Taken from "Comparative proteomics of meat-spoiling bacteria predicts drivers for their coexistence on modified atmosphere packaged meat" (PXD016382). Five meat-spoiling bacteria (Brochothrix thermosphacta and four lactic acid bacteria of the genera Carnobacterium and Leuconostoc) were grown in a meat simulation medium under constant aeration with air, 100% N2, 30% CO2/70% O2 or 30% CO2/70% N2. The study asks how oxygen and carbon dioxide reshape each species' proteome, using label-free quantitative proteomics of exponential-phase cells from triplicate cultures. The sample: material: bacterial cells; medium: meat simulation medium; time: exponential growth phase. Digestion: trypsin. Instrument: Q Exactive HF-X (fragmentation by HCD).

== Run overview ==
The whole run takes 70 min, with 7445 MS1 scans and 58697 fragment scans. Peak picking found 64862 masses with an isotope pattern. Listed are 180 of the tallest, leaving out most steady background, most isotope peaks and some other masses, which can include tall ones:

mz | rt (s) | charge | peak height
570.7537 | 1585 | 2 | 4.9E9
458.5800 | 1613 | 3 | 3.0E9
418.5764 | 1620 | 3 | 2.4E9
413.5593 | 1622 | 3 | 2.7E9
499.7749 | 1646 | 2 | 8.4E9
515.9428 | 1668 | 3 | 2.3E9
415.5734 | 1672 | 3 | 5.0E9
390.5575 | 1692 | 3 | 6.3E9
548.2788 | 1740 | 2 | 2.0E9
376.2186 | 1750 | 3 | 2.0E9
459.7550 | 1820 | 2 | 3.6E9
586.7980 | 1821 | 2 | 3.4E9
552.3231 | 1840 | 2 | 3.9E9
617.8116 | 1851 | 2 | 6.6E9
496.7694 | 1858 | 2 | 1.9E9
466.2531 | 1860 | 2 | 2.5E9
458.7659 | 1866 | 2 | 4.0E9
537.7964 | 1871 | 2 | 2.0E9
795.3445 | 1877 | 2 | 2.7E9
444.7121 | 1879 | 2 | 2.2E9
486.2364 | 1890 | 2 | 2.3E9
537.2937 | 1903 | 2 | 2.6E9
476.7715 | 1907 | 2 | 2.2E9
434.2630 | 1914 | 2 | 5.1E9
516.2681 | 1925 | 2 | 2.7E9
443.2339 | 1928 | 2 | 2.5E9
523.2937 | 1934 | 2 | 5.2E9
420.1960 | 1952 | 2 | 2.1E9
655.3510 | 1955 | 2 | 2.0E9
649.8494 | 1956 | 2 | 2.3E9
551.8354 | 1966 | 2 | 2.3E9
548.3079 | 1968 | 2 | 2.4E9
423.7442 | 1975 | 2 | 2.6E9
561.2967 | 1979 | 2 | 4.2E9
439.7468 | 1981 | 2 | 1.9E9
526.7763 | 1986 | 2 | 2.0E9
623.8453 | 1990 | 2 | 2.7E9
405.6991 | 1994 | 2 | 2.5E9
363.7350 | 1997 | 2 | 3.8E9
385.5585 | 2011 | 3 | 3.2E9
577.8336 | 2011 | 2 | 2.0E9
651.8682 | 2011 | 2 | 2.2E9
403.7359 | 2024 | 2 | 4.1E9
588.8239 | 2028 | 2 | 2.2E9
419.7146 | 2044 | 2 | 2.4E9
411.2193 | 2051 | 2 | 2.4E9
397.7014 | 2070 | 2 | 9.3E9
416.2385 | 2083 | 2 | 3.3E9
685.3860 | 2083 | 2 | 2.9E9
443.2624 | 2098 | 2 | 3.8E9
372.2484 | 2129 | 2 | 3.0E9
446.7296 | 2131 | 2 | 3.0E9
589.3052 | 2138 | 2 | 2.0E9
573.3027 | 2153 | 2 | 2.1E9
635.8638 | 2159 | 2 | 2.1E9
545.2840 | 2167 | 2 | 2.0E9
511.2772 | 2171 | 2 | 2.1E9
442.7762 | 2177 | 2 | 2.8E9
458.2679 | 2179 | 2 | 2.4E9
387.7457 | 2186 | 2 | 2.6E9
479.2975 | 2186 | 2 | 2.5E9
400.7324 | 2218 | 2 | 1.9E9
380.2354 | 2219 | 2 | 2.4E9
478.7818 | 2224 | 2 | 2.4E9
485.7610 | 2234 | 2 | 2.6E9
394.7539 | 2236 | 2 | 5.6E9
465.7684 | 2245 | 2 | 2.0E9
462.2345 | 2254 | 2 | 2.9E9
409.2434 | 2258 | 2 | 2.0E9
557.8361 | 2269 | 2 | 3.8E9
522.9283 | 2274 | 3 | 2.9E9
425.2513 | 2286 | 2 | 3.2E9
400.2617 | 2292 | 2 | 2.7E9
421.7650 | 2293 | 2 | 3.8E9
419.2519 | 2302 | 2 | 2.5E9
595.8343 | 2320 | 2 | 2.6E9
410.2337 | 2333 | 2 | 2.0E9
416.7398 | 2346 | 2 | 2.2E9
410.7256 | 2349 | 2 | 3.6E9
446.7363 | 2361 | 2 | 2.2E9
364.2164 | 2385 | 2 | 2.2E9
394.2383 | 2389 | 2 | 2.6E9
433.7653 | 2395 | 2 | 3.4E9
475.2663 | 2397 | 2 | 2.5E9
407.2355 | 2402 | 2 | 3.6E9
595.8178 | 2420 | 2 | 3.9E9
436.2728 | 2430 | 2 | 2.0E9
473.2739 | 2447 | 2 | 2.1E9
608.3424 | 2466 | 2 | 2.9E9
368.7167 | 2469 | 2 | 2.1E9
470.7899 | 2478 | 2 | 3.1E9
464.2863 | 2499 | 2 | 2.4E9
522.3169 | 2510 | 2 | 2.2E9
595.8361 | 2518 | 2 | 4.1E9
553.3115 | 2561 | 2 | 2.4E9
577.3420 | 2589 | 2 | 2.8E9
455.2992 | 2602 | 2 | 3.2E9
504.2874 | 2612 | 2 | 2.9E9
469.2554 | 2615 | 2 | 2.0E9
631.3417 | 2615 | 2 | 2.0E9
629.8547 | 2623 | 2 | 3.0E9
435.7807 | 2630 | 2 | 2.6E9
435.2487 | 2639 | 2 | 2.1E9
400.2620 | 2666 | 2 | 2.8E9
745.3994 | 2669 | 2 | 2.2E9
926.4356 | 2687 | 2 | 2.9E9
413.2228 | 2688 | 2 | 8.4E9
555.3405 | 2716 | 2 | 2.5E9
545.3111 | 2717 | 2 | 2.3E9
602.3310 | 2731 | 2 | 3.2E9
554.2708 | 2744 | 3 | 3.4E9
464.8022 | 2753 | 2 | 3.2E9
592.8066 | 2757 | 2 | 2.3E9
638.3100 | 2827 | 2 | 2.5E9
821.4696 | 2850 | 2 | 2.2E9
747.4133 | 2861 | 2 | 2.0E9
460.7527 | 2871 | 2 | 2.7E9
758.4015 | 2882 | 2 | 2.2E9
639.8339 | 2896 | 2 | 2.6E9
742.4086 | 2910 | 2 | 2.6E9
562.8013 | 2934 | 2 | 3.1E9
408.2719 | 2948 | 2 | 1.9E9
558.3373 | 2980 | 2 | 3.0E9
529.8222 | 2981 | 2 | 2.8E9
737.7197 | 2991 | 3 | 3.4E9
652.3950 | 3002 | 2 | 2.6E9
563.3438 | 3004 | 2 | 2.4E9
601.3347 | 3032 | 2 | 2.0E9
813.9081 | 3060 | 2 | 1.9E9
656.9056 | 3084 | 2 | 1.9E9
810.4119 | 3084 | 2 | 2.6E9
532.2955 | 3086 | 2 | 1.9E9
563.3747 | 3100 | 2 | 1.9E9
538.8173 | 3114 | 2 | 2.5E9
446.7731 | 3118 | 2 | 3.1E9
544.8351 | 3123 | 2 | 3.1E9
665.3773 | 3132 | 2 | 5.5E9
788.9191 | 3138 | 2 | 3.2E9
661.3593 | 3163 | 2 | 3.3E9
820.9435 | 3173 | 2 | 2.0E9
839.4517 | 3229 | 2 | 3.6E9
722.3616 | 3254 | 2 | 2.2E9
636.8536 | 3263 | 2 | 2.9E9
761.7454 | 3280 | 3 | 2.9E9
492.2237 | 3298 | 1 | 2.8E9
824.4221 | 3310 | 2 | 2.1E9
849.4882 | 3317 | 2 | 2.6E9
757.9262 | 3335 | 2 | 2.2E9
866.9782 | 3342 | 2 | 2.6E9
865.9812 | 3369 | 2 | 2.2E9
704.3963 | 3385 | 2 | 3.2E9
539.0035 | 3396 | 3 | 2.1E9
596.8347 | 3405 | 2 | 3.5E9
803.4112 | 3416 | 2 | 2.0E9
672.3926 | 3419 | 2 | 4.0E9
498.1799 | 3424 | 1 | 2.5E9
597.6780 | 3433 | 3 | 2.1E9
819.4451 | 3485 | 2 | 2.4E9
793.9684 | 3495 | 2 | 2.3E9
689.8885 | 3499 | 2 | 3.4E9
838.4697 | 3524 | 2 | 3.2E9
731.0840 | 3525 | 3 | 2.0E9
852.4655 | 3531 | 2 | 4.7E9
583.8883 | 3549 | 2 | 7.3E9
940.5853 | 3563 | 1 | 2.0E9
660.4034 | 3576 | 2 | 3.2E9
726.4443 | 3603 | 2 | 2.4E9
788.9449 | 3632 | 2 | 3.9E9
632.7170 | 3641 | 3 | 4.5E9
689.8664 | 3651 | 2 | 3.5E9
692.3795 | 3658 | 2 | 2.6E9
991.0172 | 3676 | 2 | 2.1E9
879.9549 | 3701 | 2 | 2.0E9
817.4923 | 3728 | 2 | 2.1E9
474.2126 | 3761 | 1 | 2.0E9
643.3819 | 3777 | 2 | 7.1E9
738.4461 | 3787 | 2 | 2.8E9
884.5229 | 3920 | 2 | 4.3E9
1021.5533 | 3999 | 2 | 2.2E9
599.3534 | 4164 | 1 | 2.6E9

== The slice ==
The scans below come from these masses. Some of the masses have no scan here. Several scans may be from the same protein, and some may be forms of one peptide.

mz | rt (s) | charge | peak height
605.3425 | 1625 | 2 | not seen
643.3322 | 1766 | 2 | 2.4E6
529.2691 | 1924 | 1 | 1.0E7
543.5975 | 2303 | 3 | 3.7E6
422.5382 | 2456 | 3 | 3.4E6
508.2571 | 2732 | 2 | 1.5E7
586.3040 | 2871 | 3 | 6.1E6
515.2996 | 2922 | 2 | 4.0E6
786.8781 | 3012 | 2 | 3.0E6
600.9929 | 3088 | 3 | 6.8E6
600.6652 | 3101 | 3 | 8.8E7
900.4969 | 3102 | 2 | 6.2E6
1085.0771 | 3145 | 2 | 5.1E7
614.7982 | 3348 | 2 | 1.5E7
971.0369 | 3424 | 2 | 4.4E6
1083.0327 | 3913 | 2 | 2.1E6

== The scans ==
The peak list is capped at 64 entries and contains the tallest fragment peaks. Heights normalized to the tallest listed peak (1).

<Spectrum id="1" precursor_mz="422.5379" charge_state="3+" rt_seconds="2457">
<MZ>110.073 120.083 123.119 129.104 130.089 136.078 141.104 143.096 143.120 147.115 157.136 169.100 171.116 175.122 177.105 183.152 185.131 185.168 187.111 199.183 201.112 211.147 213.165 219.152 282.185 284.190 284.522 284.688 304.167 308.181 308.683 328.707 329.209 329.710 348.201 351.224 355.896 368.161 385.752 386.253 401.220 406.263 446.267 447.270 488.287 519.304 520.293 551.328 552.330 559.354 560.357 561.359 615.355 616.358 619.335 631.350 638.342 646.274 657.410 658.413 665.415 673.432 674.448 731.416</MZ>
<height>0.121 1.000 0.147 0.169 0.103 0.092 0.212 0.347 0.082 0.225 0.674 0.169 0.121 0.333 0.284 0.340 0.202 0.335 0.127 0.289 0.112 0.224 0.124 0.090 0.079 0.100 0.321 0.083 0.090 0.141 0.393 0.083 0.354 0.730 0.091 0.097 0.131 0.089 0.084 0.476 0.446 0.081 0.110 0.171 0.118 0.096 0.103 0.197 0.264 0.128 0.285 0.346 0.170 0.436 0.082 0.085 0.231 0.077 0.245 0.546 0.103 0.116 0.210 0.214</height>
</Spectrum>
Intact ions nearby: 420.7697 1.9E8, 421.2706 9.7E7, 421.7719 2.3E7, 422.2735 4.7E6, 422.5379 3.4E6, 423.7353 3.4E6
Rank 1: TEHMFFAPER with an M+1 precursor
Posterior probability: 0.60
What each peak is: 120.083 immonium F; 401.220 y3; 175.122 y1; 110.073 immonium H; 201.112 y3^2+; 304.167 y2; 368.161 b3; 619.335 y5; 646.274 b5

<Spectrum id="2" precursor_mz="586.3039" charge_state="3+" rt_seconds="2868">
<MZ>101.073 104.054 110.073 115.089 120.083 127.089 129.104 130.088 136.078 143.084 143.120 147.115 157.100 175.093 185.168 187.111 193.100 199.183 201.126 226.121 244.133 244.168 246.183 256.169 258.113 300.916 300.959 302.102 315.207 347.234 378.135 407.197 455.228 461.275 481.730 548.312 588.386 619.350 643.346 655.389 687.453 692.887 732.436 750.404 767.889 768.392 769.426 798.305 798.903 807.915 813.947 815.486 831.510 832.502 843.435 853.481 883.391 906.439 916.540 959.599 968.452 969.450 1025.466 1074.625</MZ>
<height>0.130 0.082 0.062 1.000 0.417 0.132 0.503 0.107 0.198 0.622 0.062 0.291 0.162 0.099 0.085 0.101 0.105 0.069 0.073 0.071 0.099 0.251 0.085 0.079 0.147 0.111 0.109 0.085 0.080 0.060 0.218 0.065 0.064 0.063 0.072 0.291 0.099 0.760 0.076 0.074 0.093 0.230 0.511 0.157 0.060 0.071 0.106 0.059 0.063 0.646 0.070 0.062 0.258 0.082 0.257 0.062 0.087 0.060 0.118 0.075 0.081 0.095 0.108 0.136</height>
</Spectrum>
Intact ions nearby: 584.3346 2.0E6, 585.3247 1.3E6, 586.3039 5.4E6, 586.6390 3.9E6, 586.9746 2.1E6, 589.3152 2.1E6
Rank 1: AADDFYDKVLASNTVK
Posterior probability: 0.99
What each peak is: 115.089 a2; 619.350 y6; 807.915 y14^2+; 143.084 b2; 732.436 y7; 129.104 y1-H2O; 120.083 immonium F; 147.115 y1; 548.312 y5; 831.510 y8; 843.435 y15^2+; 692.887 y12^2+; 378.135 internal DDF; 136.078 immonium Y; 750.404 y13^2+; 258.113 b3; 1074.625 y10; 1025.466 b9; 130.088 y1-NH3; 244.133 internal DK; 246.183 y2; 302.102 internal ADD; 959.599 y9; 201.126 internal TV; 407.197 internal YDK; 461.275 y4; 798.903 y14-H2O^2+; 347.234 y3; 798.305 b7

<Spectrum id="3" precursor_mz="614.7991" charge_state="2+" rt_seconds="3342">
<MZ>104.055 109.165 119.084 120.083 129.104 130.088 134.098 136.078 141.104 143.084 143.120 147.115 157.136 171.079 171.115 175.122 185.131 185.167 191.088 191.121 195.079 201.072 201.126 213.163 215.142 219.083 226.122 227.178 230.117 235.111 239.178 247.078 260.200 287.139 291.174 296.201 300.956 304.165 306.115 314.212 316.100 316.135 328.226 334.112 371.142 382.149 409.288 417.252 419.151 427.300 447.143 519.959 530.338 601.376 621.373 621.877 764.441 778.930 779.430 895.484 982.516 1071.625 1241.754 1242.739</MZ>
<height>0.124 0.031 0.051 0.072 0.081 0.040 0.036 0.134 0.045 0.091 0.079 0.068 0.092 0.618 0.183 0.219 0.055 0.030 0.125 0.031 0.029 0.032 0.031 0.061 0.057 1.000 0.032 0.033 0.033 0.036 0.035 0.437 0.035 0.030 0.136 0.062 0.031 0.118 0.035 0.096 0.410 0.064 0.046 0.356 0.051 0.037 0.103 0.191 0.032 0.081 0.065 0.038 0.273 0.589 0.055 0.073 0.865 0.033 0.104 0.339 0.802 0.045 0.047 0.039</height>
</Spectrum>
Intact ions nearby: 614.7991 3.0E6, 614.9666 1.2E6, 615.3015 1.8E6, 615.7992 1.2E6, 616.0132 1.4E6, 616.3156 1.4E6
Rank 1: DMSMYALIER
Posterior probability: 0.99
What each peak is: 219.083 a2; 764.441 y6; 982.516 y8; 601.376 y5; 247.078 b2; 316.100 b3-H2O; 334.112 b3; 895.484 y7; 530.338 y4; 175.122 y1; 417.252 y3; 136.078 immonium Y; 104.055 immonium M; 304.165 y2; 157.136 internal AL-CO; 447.143 b4-H2O; 185.131 internal AL; 382.149 internal SMY; 235.111 internal YA; 306.115 a3; 227.178 internal LI; 287.139 y2-NH3

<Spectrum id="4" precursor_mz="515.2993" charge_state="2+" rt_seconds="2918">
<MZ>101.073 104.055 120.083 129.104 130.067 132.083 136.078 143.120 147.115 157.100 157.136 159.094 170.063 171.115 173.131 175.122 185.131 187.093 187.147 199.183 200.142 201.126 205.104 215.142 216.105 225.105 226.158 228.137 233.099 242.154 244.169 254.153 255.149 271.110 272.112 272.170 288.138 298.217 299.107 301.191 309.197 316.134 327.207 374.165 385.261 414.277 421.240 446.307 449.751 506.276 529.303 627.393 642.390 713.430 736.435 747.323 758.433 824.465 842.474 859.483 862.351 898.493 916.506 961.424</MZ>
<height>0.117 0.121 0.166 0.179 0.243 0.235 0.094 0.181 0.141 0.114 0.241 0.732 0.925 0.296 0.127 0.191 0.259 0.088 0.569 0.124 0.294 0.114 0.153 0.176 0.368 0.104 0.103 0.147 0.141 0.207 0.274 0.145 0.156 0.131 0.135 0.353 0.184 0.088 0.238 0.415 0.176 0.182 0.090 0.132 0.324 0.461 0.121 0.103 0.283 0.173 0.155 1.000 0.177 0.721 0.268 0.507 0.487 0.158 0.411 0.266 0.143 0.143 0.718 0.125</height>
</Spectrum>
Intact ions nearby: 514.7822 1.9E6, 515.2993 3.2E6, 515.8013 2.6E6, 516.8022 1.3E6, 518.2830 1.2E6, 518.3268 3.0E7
Rank 1: IGTMIEIPR
Posterior probability: 0.99
What each peak is: 627.393 y5; 916.506 y8; 758.433 y6; 385.261 y3; 171.115 b2; 449.751 y8-H2O^2+; 244.169 a3; 859.483 y7; 175.122 y1; 143.120 a2; 255.149 y2-NH3; 254.153 b3-H2O; 898.493 y8-H2O; 421.240 y7-H2O^2+; 104.055 immonium M

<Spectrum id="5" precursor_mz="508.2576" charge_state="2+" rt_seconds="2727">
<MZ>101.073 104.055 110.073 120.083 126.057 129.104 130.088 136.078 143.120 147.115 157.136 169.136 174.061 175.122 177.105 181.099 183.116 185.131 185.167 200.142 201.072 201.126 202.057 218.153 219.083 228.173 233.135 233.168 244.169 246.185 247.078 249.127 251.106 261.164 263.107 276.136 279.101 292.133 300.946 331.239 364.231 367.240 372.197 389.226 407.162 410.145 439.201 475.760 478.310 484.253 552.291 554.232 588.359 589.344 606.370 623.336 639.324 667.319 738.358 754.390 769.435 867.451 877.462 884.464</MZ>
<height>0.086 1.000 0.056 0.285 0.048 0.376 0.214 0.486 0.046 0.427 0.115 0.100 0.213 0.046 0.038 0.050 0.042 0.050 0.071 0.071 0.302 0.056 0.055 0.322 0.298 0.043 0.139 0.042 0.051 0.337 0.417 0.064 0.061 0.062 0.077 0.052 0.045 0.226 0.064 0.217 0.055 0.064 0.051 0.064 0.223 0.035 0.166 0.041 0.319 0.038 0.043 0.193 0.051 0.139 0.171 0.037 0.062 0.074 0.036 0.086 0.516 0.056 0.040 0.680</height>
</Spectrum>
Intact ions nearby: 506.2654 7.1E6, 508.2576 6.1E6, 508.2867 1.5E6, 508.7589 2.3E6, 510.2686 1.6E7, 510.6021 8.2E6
Rank 1: MDYQFLAK
Posterior probability: 0.99
What each peak is: 104.055 immonium M; 884.464 y7; 769.435 y6; 136.078 immonium Y; 147.115 y1; 247.078 b2; 129.104 y1-H2O; 218.153 y2; 478.310 y4; 219.083 a2; 120.083 immonium F; 292.133 internal YQ; 407.162 internal DYQ; 331.239 y3; 130.088 y1-NH3; 554.232 internal DYQF; 606.370 y5; 439.201 internal YQF; 589.344 y5-NH3; 157.136 internal LA-CO; 101.073 immonium Q; 200.142 y2-H2O; 389.226 internal QFL; 261.164 internal FL; 251.106 internal DY-CO; 201.126 y2-NH3; 276.136 internal QF; 185.131 internal LA; 279.101 internal DY; 552.291 internal YQFL; 233.168 internal FL-CO; 410.145 b3

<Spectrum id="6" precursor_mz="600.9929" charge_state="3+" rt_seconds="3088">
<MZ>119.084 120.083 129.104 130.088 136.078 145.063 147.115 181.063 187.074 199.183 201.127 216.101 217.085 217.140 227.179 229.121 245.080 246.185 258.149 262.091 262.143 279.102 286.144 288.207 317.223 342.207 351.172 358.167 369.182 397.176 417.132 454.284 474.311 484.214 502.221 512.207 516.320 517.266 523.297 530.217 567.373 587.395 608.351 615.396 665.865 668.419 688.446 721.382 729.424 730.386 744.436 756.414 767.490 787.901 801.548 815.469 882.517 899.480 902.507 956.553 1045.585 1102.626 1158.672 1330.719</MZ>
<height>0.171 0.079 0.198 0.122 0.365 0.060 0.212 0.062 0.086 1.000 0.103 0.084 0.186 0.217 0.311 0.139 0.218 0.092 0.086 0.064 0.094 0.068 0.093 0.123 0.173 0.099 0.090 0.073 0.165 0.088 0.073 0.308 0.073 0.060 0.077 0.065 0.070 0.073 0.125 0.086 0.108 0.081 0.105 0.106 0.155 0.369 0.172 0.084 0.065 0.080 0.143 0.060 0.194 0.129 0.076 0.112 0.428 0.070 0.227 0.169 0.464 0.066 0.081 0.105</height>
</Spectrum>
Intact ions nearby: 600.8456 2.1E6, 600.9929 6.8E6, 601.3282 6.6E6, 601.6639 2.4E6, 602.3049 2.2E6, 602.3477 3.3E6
Rank 1: ILDEN[+0.9840]GLYDVTIHAVK
Posterior probability: 0.99
What each peak is: 199.183 a2; 1045.585 y9; 882.517 y8; 668.419 y6; 136.078 immonium Y; 227.179 b2; 454.284 y4; 245.080 internal DE; 147.115 y1; 129.104 y1-H2O; 767.490 y7; 217.085 internal DE-CO; 317.223 y3; 665.865 y12^2+; 229.121 internal LD; 787.901 y14^2+; 523.297 y9^2+; 130.088 y1-NH3; 567.373 y5; 608.351 y11^2+; 1330.719 y12; 201.127 internal VT; 342.207 b3; 286.144 internal N[+0.9840]GL; 246.185 y2; 721.382 y13-H2O^2+; 1158.672 y10; 730.386 y13^2+; 358.167 internal LDE; 417.132 internal DEN[+0.9840]G; 279.102 internal YD

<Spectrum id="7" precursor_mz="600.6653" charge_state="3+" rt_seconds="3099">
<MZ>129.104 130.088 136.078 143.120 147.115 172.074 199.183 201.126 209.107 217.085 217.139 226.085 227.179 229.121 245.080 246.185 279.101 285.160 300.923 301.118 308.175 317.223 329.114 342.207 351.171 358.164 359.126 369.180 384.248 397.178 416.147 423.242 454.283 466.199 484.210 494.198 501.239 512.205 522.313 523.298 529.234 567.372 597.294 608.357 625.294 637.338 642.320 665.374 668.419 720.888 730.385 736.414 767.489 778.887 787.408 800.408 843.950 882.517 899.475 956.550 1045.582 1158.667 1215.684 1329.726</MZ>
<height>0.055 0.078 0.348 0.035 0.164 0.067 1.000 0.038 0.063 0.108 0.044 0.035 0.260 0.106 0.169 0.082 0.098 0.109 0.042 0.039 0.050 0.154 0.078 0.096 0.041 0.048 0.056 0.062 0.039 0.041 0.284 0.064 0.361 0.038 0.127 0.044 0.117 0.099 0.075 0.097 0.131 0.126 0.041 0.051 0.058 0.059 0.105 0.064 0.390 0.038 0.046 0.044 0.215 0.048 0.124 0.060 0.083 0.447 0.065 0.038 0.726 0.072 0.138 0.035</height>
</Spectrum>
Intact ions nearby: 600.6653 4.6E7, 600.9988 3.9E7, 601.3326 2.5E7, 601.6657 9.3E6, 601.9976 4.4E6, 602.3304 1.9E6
Relative to scan 6, the neutral mass is about 0.98 Da lighter. Recurring here: scan 6's y4, y5, y6, y7, y8, y9, y9^2+ and y10. Shifted by that mass, divided by the ion's charge: scan 6's y12 to 1329.726, y12^2+ to 665.374, y14^2+ to 787.408.
Rank 1: ILDENGLYDVTIHAVK
Posterior probability: 0.99
What each peak is: 199.183 a2; 1045.582 y9; 882.517 y8; 668.419 y6; 454.283 y4; 136.078 immonium Y; 416.147 internal DENG; 227.179 b2; 767.489 y7; 245.080 internal DE; 147.115 y1; 317.223 y3; 1215.684 y11; 567.372 y5; 787.408 y14^2+; 285.160 internal NGL; 217.085 internal DE-CO; 229.121 internal LD; 642.320 b6; 279.101 internal YD; 523.298 y9^2+; 342.207 b3; 843.950 y15^2+; 246.185 y2; 130.088 y1-NH3; 1158.667 y10; 172.074 internal NG; 423.242 internal TIHA; 665.374 y12^2+; 209.107 internal HA; 625.294 b6-NH3; 359.126 internal DEN; 129.104 y1-H2O; 308.175 internal HAV; 358.164 internal LDE; 778.887 y14-NH3^2+; 384.248 y7^2+; 301.118 internal ENG; 720.888 y13-H2O^2+; 201.126 internal VT; 1329.726 y12

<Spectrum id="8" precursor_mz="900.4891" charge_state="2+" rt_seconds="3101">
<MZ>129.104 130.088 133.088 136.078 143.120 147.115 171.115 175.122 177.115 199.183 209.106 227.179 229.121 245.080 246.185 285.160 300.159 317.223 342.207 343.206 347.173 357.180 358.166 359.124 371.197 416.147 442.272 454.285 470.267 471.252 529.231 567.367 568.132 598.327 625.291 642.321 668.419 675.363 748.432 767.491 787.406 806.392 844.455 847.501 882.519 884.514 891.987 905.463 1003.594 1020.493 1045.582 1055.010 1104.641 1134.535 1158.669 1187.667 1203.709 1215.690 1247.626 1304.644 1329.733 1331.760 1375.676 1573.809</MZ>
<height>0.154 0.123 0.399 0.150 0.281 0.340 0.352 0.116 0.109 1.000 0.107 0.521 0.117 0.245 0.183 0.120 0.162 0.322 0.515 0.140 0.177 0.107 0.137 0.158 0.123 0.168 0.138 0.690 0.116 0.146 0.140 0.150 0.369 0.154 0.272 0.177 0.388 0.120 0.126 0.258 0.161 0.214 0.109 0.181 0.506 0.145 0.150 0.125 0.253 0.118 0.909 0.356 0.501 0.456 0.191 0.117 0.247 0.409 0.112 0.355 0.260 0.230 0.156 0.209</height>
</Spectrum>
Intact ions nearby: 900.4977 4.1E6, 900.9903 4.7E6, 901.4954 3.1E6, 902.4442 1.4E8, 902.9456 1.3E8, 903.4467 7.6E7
The same neutral mass as scan 7, at another charge and at about the same time. The peaks in common include scan 7's y6, y7, y8, y9, y10, y11, y12 and y14^2+.
Rank 1: ILDENGLYDVTIHAVK
Posterior probability: 0.90
What each peak is: 199.183 a2; 1045.582 y9; 454.285 y4; 227.179 b2; 342.207 b3; 882.519 y8; 1215.690 y11; 668.419 y6; 147.115 y1; 317.223 y3; 625.291 b6-NH3; 1329.733 y12; 767.491 y7; 245.080 internal DE; 1573.809 y14; 1158.669 y10; 246.185 y2; 642.321 b6; 416.147 internal DENG; 787.406 y14^2+; 359.124 internal DEN; 129.104 y1-H2O; 891.987 p-NH3^2+; 567.367 y5; 136.078 immonium Y; 471.252 b4; 358.166 internal LDE; 130.088 y1-NH3; 285.160 internal NGL; 229.121 internal LD; 209.106 internal HA
Probable co-eluting peptide: VAEGLQVTGVVTSIQTAK (2+), giving 171.115 b2; 300.159 b3; 357.180 b4; 470.267 b5; 598.327 b6; 748.432 y7; 847.501 y8; 1003.594 y10; 1104.641 y11; 1203.709 y12

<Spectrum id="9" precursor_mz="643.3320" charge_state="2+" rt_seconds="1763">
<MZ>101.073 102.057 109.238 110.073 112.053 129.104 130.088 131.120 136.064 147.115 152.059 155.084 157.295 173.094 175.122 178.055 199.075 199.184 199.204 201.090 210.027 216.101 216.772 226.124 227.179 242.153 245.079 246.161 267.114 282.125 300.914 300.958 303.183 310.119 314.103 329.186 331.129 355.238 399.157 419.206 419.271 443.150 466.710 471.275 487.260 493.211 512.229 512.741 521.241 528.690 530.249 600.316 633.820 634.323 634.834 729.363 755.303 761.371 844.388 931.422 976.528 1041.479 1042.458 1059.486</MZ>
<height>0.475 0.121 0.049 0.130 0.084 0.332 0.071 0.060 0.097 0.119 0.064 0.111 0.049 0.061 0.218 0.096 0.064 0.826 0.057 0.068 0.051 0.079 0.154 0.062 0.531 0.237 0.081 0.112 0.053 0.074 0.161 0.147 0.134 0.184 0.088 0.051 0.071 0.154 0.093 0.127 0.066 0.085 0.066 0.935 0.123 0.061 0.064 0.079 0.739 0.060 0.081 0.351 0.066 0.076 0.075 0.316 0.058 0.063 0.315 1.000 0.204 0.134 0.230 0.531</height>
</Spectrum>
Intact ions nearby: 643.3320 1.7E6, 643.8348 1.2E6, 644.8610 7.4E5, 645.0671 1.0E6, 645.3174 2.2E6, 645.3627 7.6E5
Rank 1: ILQSDEEPQAR
Posterior probability: 0.99
What each peak is: 931.422 y8; 471.275 y4; 199.184 a2; 521.241 y9-H2O^2+; 227.179 b2; 1059.486 y9; 101.073 immonium Q; 600.316 y5; 729.363 y6; 844.388 y7; 242.153 internal LQ; 1042.458 y9-NH3; 175.122 y1; 355.238 b3; 1041.479 y9-H2O; 102.057 immonium E; 246.161 y2; 530.249 y9^2+; 245.079 internal DE; 216.101 internal QS; 634.323 p-H2O^2+; 331.129 internal QSD; 226.124 internal PQ; 329.186 internal LQS

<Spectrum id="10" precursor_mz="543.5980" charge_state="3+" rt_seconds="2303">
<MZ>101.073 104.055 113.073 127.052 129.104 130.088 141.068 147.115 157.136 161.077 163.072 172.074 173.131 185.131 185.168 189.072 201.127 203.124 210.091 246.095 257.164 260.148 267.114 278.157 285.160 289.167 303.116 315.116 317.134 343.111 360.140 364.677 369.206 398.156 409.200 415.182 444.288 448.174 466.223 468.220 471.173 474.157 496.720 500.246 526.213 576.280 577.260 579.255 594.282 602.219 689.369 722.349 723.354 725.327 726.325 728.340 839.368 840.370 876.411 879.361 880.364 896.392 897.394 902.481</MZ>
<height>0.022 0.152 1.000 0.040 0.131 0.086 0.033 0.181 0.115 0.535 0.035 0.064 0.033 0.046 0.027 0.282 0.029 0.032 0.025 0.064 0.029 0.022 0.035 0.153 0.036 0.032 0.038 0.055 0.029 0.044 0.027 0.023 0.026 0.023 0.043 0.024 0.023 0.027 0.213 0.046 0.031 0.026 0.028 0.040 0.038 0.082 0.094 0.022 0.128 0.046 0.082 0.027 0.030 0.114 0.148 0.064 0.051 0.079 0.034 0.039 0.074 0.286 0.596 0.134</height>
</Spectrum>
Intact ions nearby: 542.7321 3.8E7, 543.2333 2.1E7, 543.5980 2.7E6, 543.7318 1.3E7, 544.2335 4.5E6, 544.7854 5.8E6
Rank 1: LSELQESNPMMGHR
Posterior probability: 0.20
Runners-up: GEYQGRVNHYYDK (prob. 0.05)
The evidence is split between these peptides.
What each peak is for the first candidate: 104.055 immonium M; 728.340 y6; 500.246 y4; 173.131 a2; 201.127 b2; 369.206 y3; 364.677 y6^2+; 101.073 immonium Q
Probable co-eluting peptide: GMGNMQGMMK (2+), giving 147.115 y1; 189.072 b2; 246.095 b3; 278.157 y2; 360.140 b4; 409.200 y3; 466.223 y4; 594.282 y5; 725.327 y6; 839.368 y7; 896.392 y8

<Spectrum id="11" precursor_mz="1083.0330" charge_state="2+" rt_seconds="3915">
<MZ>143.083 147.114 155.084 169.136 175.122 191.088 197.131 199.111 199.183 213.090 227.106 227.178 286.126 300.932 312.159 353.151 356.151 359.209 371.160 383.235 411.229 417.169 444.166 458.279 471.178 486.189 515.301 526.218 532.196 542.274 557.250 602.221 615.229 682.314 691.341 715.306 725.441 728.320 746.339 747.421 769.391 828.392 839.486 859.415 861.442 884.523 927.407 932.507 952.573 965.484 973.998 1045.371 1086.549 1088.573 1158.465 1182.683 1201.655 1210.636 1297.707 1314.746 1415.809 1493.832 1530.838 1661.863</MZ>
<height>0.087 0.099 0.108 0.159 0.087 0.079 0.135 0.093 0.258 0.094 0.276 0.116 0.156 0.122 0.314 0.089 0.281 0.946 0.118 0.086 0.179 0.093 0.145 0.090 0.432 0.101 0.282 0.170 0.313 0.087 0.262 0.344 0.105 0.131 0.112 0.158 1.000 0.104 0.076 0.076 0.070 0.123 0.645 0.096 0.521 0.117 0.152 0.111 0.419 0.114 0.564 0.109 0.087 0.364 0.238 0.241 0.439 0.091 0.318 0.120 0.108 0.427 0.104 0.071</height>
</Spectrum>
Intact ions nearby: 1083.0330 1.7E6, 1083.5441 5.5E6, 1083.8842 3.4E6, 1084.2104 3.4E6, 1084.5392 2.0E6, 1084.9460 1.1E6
Rank 1: SMPGMMDTILNIGLNDDTVK
Posterior probability: 0.90
What each peak is: 973.998 y18^2+; 861.442 y8; 1201.655 y11; 1088.573 y10; 1297.707 y12-NH3; 532.196 internal PGMMD; 286.126 internal MPG; 1314.746 y12; 965.484 y18-NH3^2+; 691.341 y6; 486.189 b5-H2O; 147.114 y1; 417.169 internal MPGM; 191.088 a2; 1661.863 y15

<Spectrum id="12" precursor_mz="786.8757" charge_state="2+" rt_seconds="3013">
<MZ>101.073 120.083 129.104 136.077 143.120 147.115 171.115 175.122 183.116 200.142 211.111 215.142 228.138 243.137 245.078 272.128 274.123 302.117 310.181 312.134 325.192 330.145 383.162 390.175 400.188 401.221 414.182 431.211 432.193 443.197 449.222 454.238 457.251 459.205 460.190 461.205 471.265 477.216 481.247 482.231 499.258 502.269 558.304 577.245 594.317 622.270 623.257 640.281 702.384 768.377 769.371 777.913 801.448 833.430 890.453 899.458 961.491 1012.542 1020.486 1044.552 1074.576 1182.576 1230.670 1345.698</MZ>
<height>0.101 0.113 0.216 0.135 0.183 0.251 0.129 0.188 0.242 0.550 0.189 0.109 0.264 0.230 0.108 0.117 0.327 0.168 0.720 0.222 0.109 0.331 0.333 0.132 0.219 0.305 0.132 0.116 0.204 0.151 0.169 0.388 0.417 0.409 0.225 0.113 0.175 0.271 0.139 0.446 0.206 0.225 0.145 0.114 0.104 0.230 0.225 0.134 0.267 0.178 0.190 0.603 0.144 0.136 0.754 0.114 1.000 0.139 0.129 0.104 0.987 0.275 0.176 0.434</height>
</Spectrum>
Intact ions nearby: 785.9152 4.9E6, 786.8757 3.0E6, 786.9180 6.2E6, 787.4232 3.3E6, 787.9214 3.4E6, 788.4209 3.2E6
Rank 1: none found

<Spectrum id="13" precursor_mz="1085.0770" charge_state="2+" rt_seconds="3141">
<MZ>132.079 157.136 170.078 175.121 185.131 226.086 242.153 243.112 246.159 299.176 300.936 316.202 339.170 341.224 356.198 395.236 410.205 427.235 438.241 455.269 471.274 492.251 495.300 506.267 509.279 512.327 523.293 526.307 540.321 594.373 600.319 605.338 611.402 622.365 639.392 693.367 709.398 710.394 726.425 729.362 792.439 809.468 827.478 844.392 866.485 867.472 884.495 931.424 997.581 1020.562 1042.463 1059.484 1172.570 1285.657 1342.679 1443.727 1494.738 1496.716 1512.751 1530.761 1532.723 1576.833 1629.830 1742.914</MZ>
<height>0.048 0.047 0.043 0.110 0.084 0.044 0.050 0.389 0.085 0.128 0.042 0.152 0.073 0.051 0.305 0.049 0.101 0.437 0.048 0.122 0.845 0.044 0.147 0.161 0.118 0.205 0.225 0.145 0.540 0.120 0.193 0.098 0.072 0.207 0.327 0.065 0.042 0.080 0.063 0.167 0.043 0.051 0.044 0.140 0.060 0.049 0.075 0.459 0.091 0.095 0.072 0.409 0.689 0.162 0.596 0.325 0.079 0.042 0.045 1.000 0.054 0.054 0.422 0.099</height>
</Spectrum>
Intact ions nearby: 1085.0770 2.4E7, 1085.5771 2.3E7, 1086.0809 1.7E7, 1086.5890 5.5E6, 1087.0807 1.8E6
Against scan 9, this peptide measures about 883.49 Da heavier. The peaks in common include scan 9's y1, y2, y4, y5, y6, y7, y8 and y9.
Rank 1: ALNQLVSTGILQSDEEPQAR
Posterior probability: 0.99
What each peak is: 1530.761 y14; 471.274 y4; 1172.570 y10; 1342.679 y12; 540.321 b5; 931.424 y8; 427.235 b4; 1629.830 y15; 1059.484 y9; 243.112 internal NQ; 639.392 b6; 1443.727 y13; 356.198 internal LNQ; 523.293 b5-NH3; 622.365 b6-NH3; 512.327 a5; 600.319 y5; 729.362 y6; 1285.657 y11; 844.392 y7; 299.176 b3; 455.269 internal NQLV; 175.121 y1; 410.205 b4-NH3; 1742.914 y16; 997.581 b10; 246.159 y2; 185.131 b2; 884.495 b9; 1042.463 y9-NH3; 726.425 b7; 866.485 b9-H2O; 809.468 b8-H2O; 341.224 internal QLV; 242.153 internal QL; 867.472 b9-NH3; 157.136 a2; 1512.751 y14-H2O; 827.478 b8; 709.398 b7-NH3

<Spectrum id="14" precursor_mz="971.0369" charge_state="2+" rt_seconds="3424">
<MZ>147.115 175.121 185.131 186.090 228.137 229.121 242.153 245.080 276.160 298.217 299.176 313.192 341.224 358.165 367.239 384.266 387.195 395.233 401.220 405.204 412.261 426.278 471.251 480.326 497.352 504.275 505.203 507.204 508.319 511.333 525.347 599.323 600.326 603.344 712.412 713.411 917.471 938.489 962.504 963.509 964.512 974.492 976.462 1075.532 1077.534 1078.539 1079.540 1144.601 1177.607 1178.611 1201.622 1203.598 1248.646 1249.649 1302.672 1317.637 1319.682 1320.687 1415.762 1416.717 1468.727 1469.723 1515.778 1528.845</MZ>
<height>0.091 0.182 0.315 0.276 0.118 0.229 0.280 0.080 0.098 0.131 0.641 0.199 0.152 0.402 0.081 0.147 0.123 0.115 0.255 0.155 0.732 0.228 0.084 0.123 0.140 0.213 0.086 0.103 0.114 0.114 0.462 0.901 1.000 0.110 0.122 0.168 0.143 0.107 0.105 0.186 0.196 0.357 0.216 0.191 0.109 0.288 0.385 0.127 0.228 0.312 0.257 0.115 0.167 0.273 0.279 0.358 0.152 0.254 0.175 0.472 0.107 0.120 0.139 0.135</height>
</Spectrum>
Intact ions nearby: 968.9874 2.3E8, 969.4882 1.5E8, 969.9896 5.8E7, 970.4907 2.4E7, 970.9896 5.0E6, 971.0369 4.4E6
Rank 1: IALQVVNQVEDEVVEEK
Posterior probability: 0.90
What each peak is: 412.261 internal ALQV; 1416.717 y12; 525.347 b5; 358.165 internal VEE; 1317.637 y11; 185.131 b2; 426.278 b4; 976.462 y8; 504.275 y4; 313.192 internal ALQ; 1075.532 y9; 405.204 y3; 341.224 internal LQV; 497.352 a5; 1515.778 y13; 298.217 b3; 387.195 y3-H2O; 1203.598 y10; 508.319 b5-NH3; 603.344 y5; 276.160 y2; 147.115 y1

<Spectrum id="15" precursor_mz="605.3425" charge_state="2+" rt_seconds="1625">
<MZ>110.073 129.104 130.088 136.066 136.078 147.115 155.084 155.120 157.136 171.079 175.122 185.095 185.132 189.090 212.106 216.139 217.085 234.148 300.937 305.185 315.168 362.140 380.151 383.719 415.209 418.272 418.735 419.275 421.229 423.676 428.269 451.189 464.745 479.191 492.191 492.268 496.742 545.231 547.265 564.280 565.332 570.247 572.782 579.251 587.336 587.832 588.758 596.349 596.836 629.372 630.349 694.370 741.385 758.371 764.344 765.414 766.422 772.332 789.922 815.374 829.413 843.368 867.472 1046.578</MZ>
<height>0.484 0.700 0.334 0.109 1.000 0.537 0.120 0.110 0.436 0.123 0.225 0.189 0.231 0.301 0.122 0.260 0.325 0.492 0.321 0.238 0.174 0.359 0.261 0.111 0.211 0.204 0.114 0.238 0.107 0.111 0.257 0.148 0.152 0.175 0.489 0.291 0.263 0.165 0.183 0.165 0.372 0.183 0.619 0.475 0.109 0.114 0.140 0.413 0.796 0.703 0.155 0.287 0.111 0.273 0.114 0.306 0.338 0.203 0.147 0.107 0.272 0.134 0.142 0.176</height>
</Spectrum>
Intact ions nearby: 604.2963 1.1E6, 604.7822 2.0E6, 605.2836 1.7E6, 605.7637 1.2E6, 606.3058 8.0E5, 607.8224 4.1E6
Rank 1: QTLTHPSGQLK
Posterior probability: 0.90
What each peak is: 629.372 y6; 129.104 y1-H2O; 147.115 y1; 110.073 immonium H; 766.422 y7; 130.088 y1-NH3; 564.280 b5-NH3; 867.472 y8; 212.106 b2-H2O; 383.719 y7^2+
Probable co-eluting peptide: DTYAEHAVM[+15.9949]R (2+), giving 175.122 y1; 217.085 b2; 380.151 b3; 421.229 y3; 451.189 b4; 492.268 y4; 758.371 y6; 829.413 y7

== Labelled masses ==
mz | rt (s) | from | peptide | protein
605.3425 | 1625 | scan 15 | QTLTHPSGQLK | ppdK
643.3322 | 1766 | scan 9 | ILQSDEEPQAR | Putative metal-dependent protease/peptidase YugP (A0A2X0PY45)
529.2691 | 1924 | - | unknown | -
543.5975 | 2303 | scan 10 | LSELQESNPMMGHR (only a guess) | ppdK, if the peptide is right
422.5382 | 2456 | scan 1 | TEHMFFAPER with an M+1 precursor (uncertain) | ppdK, if the peptide is right
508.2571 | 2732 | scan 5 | MDYQFLAK | DnaD domain protein (A0A1D2KD25)
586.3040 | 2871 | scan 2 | AADDFYDKVLASNTVK | PhnB-like domain-containing protein (A0A2X0QXM4)
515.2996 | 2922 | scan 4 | IGTMIEIPR | ppdK
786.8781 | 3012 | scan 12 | unknown | -
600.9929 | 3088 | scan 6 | ILDEN[+0.9840]GLYDVTIHAVK | Putative metal-dependent protease/peptidase YugP (A0A2X0PY45)
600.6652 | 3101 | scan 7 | ILDENGLYDVTIHAVK | Putative metal-dependent protease/peptidase YugP (A0A2X0PY45)
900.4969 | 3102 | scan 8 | ILDENGLYDVTIHAVK | Putative metal-dependent protease/peptidase YugP (A0A2X0PY45)
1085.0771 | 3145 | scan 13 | ALNQLVSTGILQSDEEPQAR | Putative metal-dependent protease/peptidase YugP (A0A2X0PY45)
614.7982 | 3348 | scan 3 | DMSMYALIER | DnaD domain protein (A0A1D2KD25)
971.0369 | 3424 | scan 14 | IALQVVNQVEDEVVEEK | DnaD domain protein (A0A1D2KD25)
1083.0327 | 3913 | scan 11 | SMPGMMDTILNIGLNDDTVK | ppdK

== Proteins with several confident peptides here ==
- Scans 3, 5 and 14: 3 peptides of DnaD domain protein (BTBSAS_210005, A0A1D2KD25). These scans cover residues 1-8, 106-122 and 126-135 of its 244 residues.
- Scans 4, 11 and 15: 3 peptides of Pyruvate, phosphate dikinase (ppdK, A0A2X0QBX0). These scans cover residues 98-117, 480-490 and 738-746 of its 877 residues. Scans 1 and 10 may belong here too.
- Scans 6, 7, 8, 9 and 13: 3 peptides of Putative metal-dependent protease/peptidase YugP (BTBSAS_110066, A0A2X0PY45). These scans cover residues 47-62 and 173-192 of its 225 residues.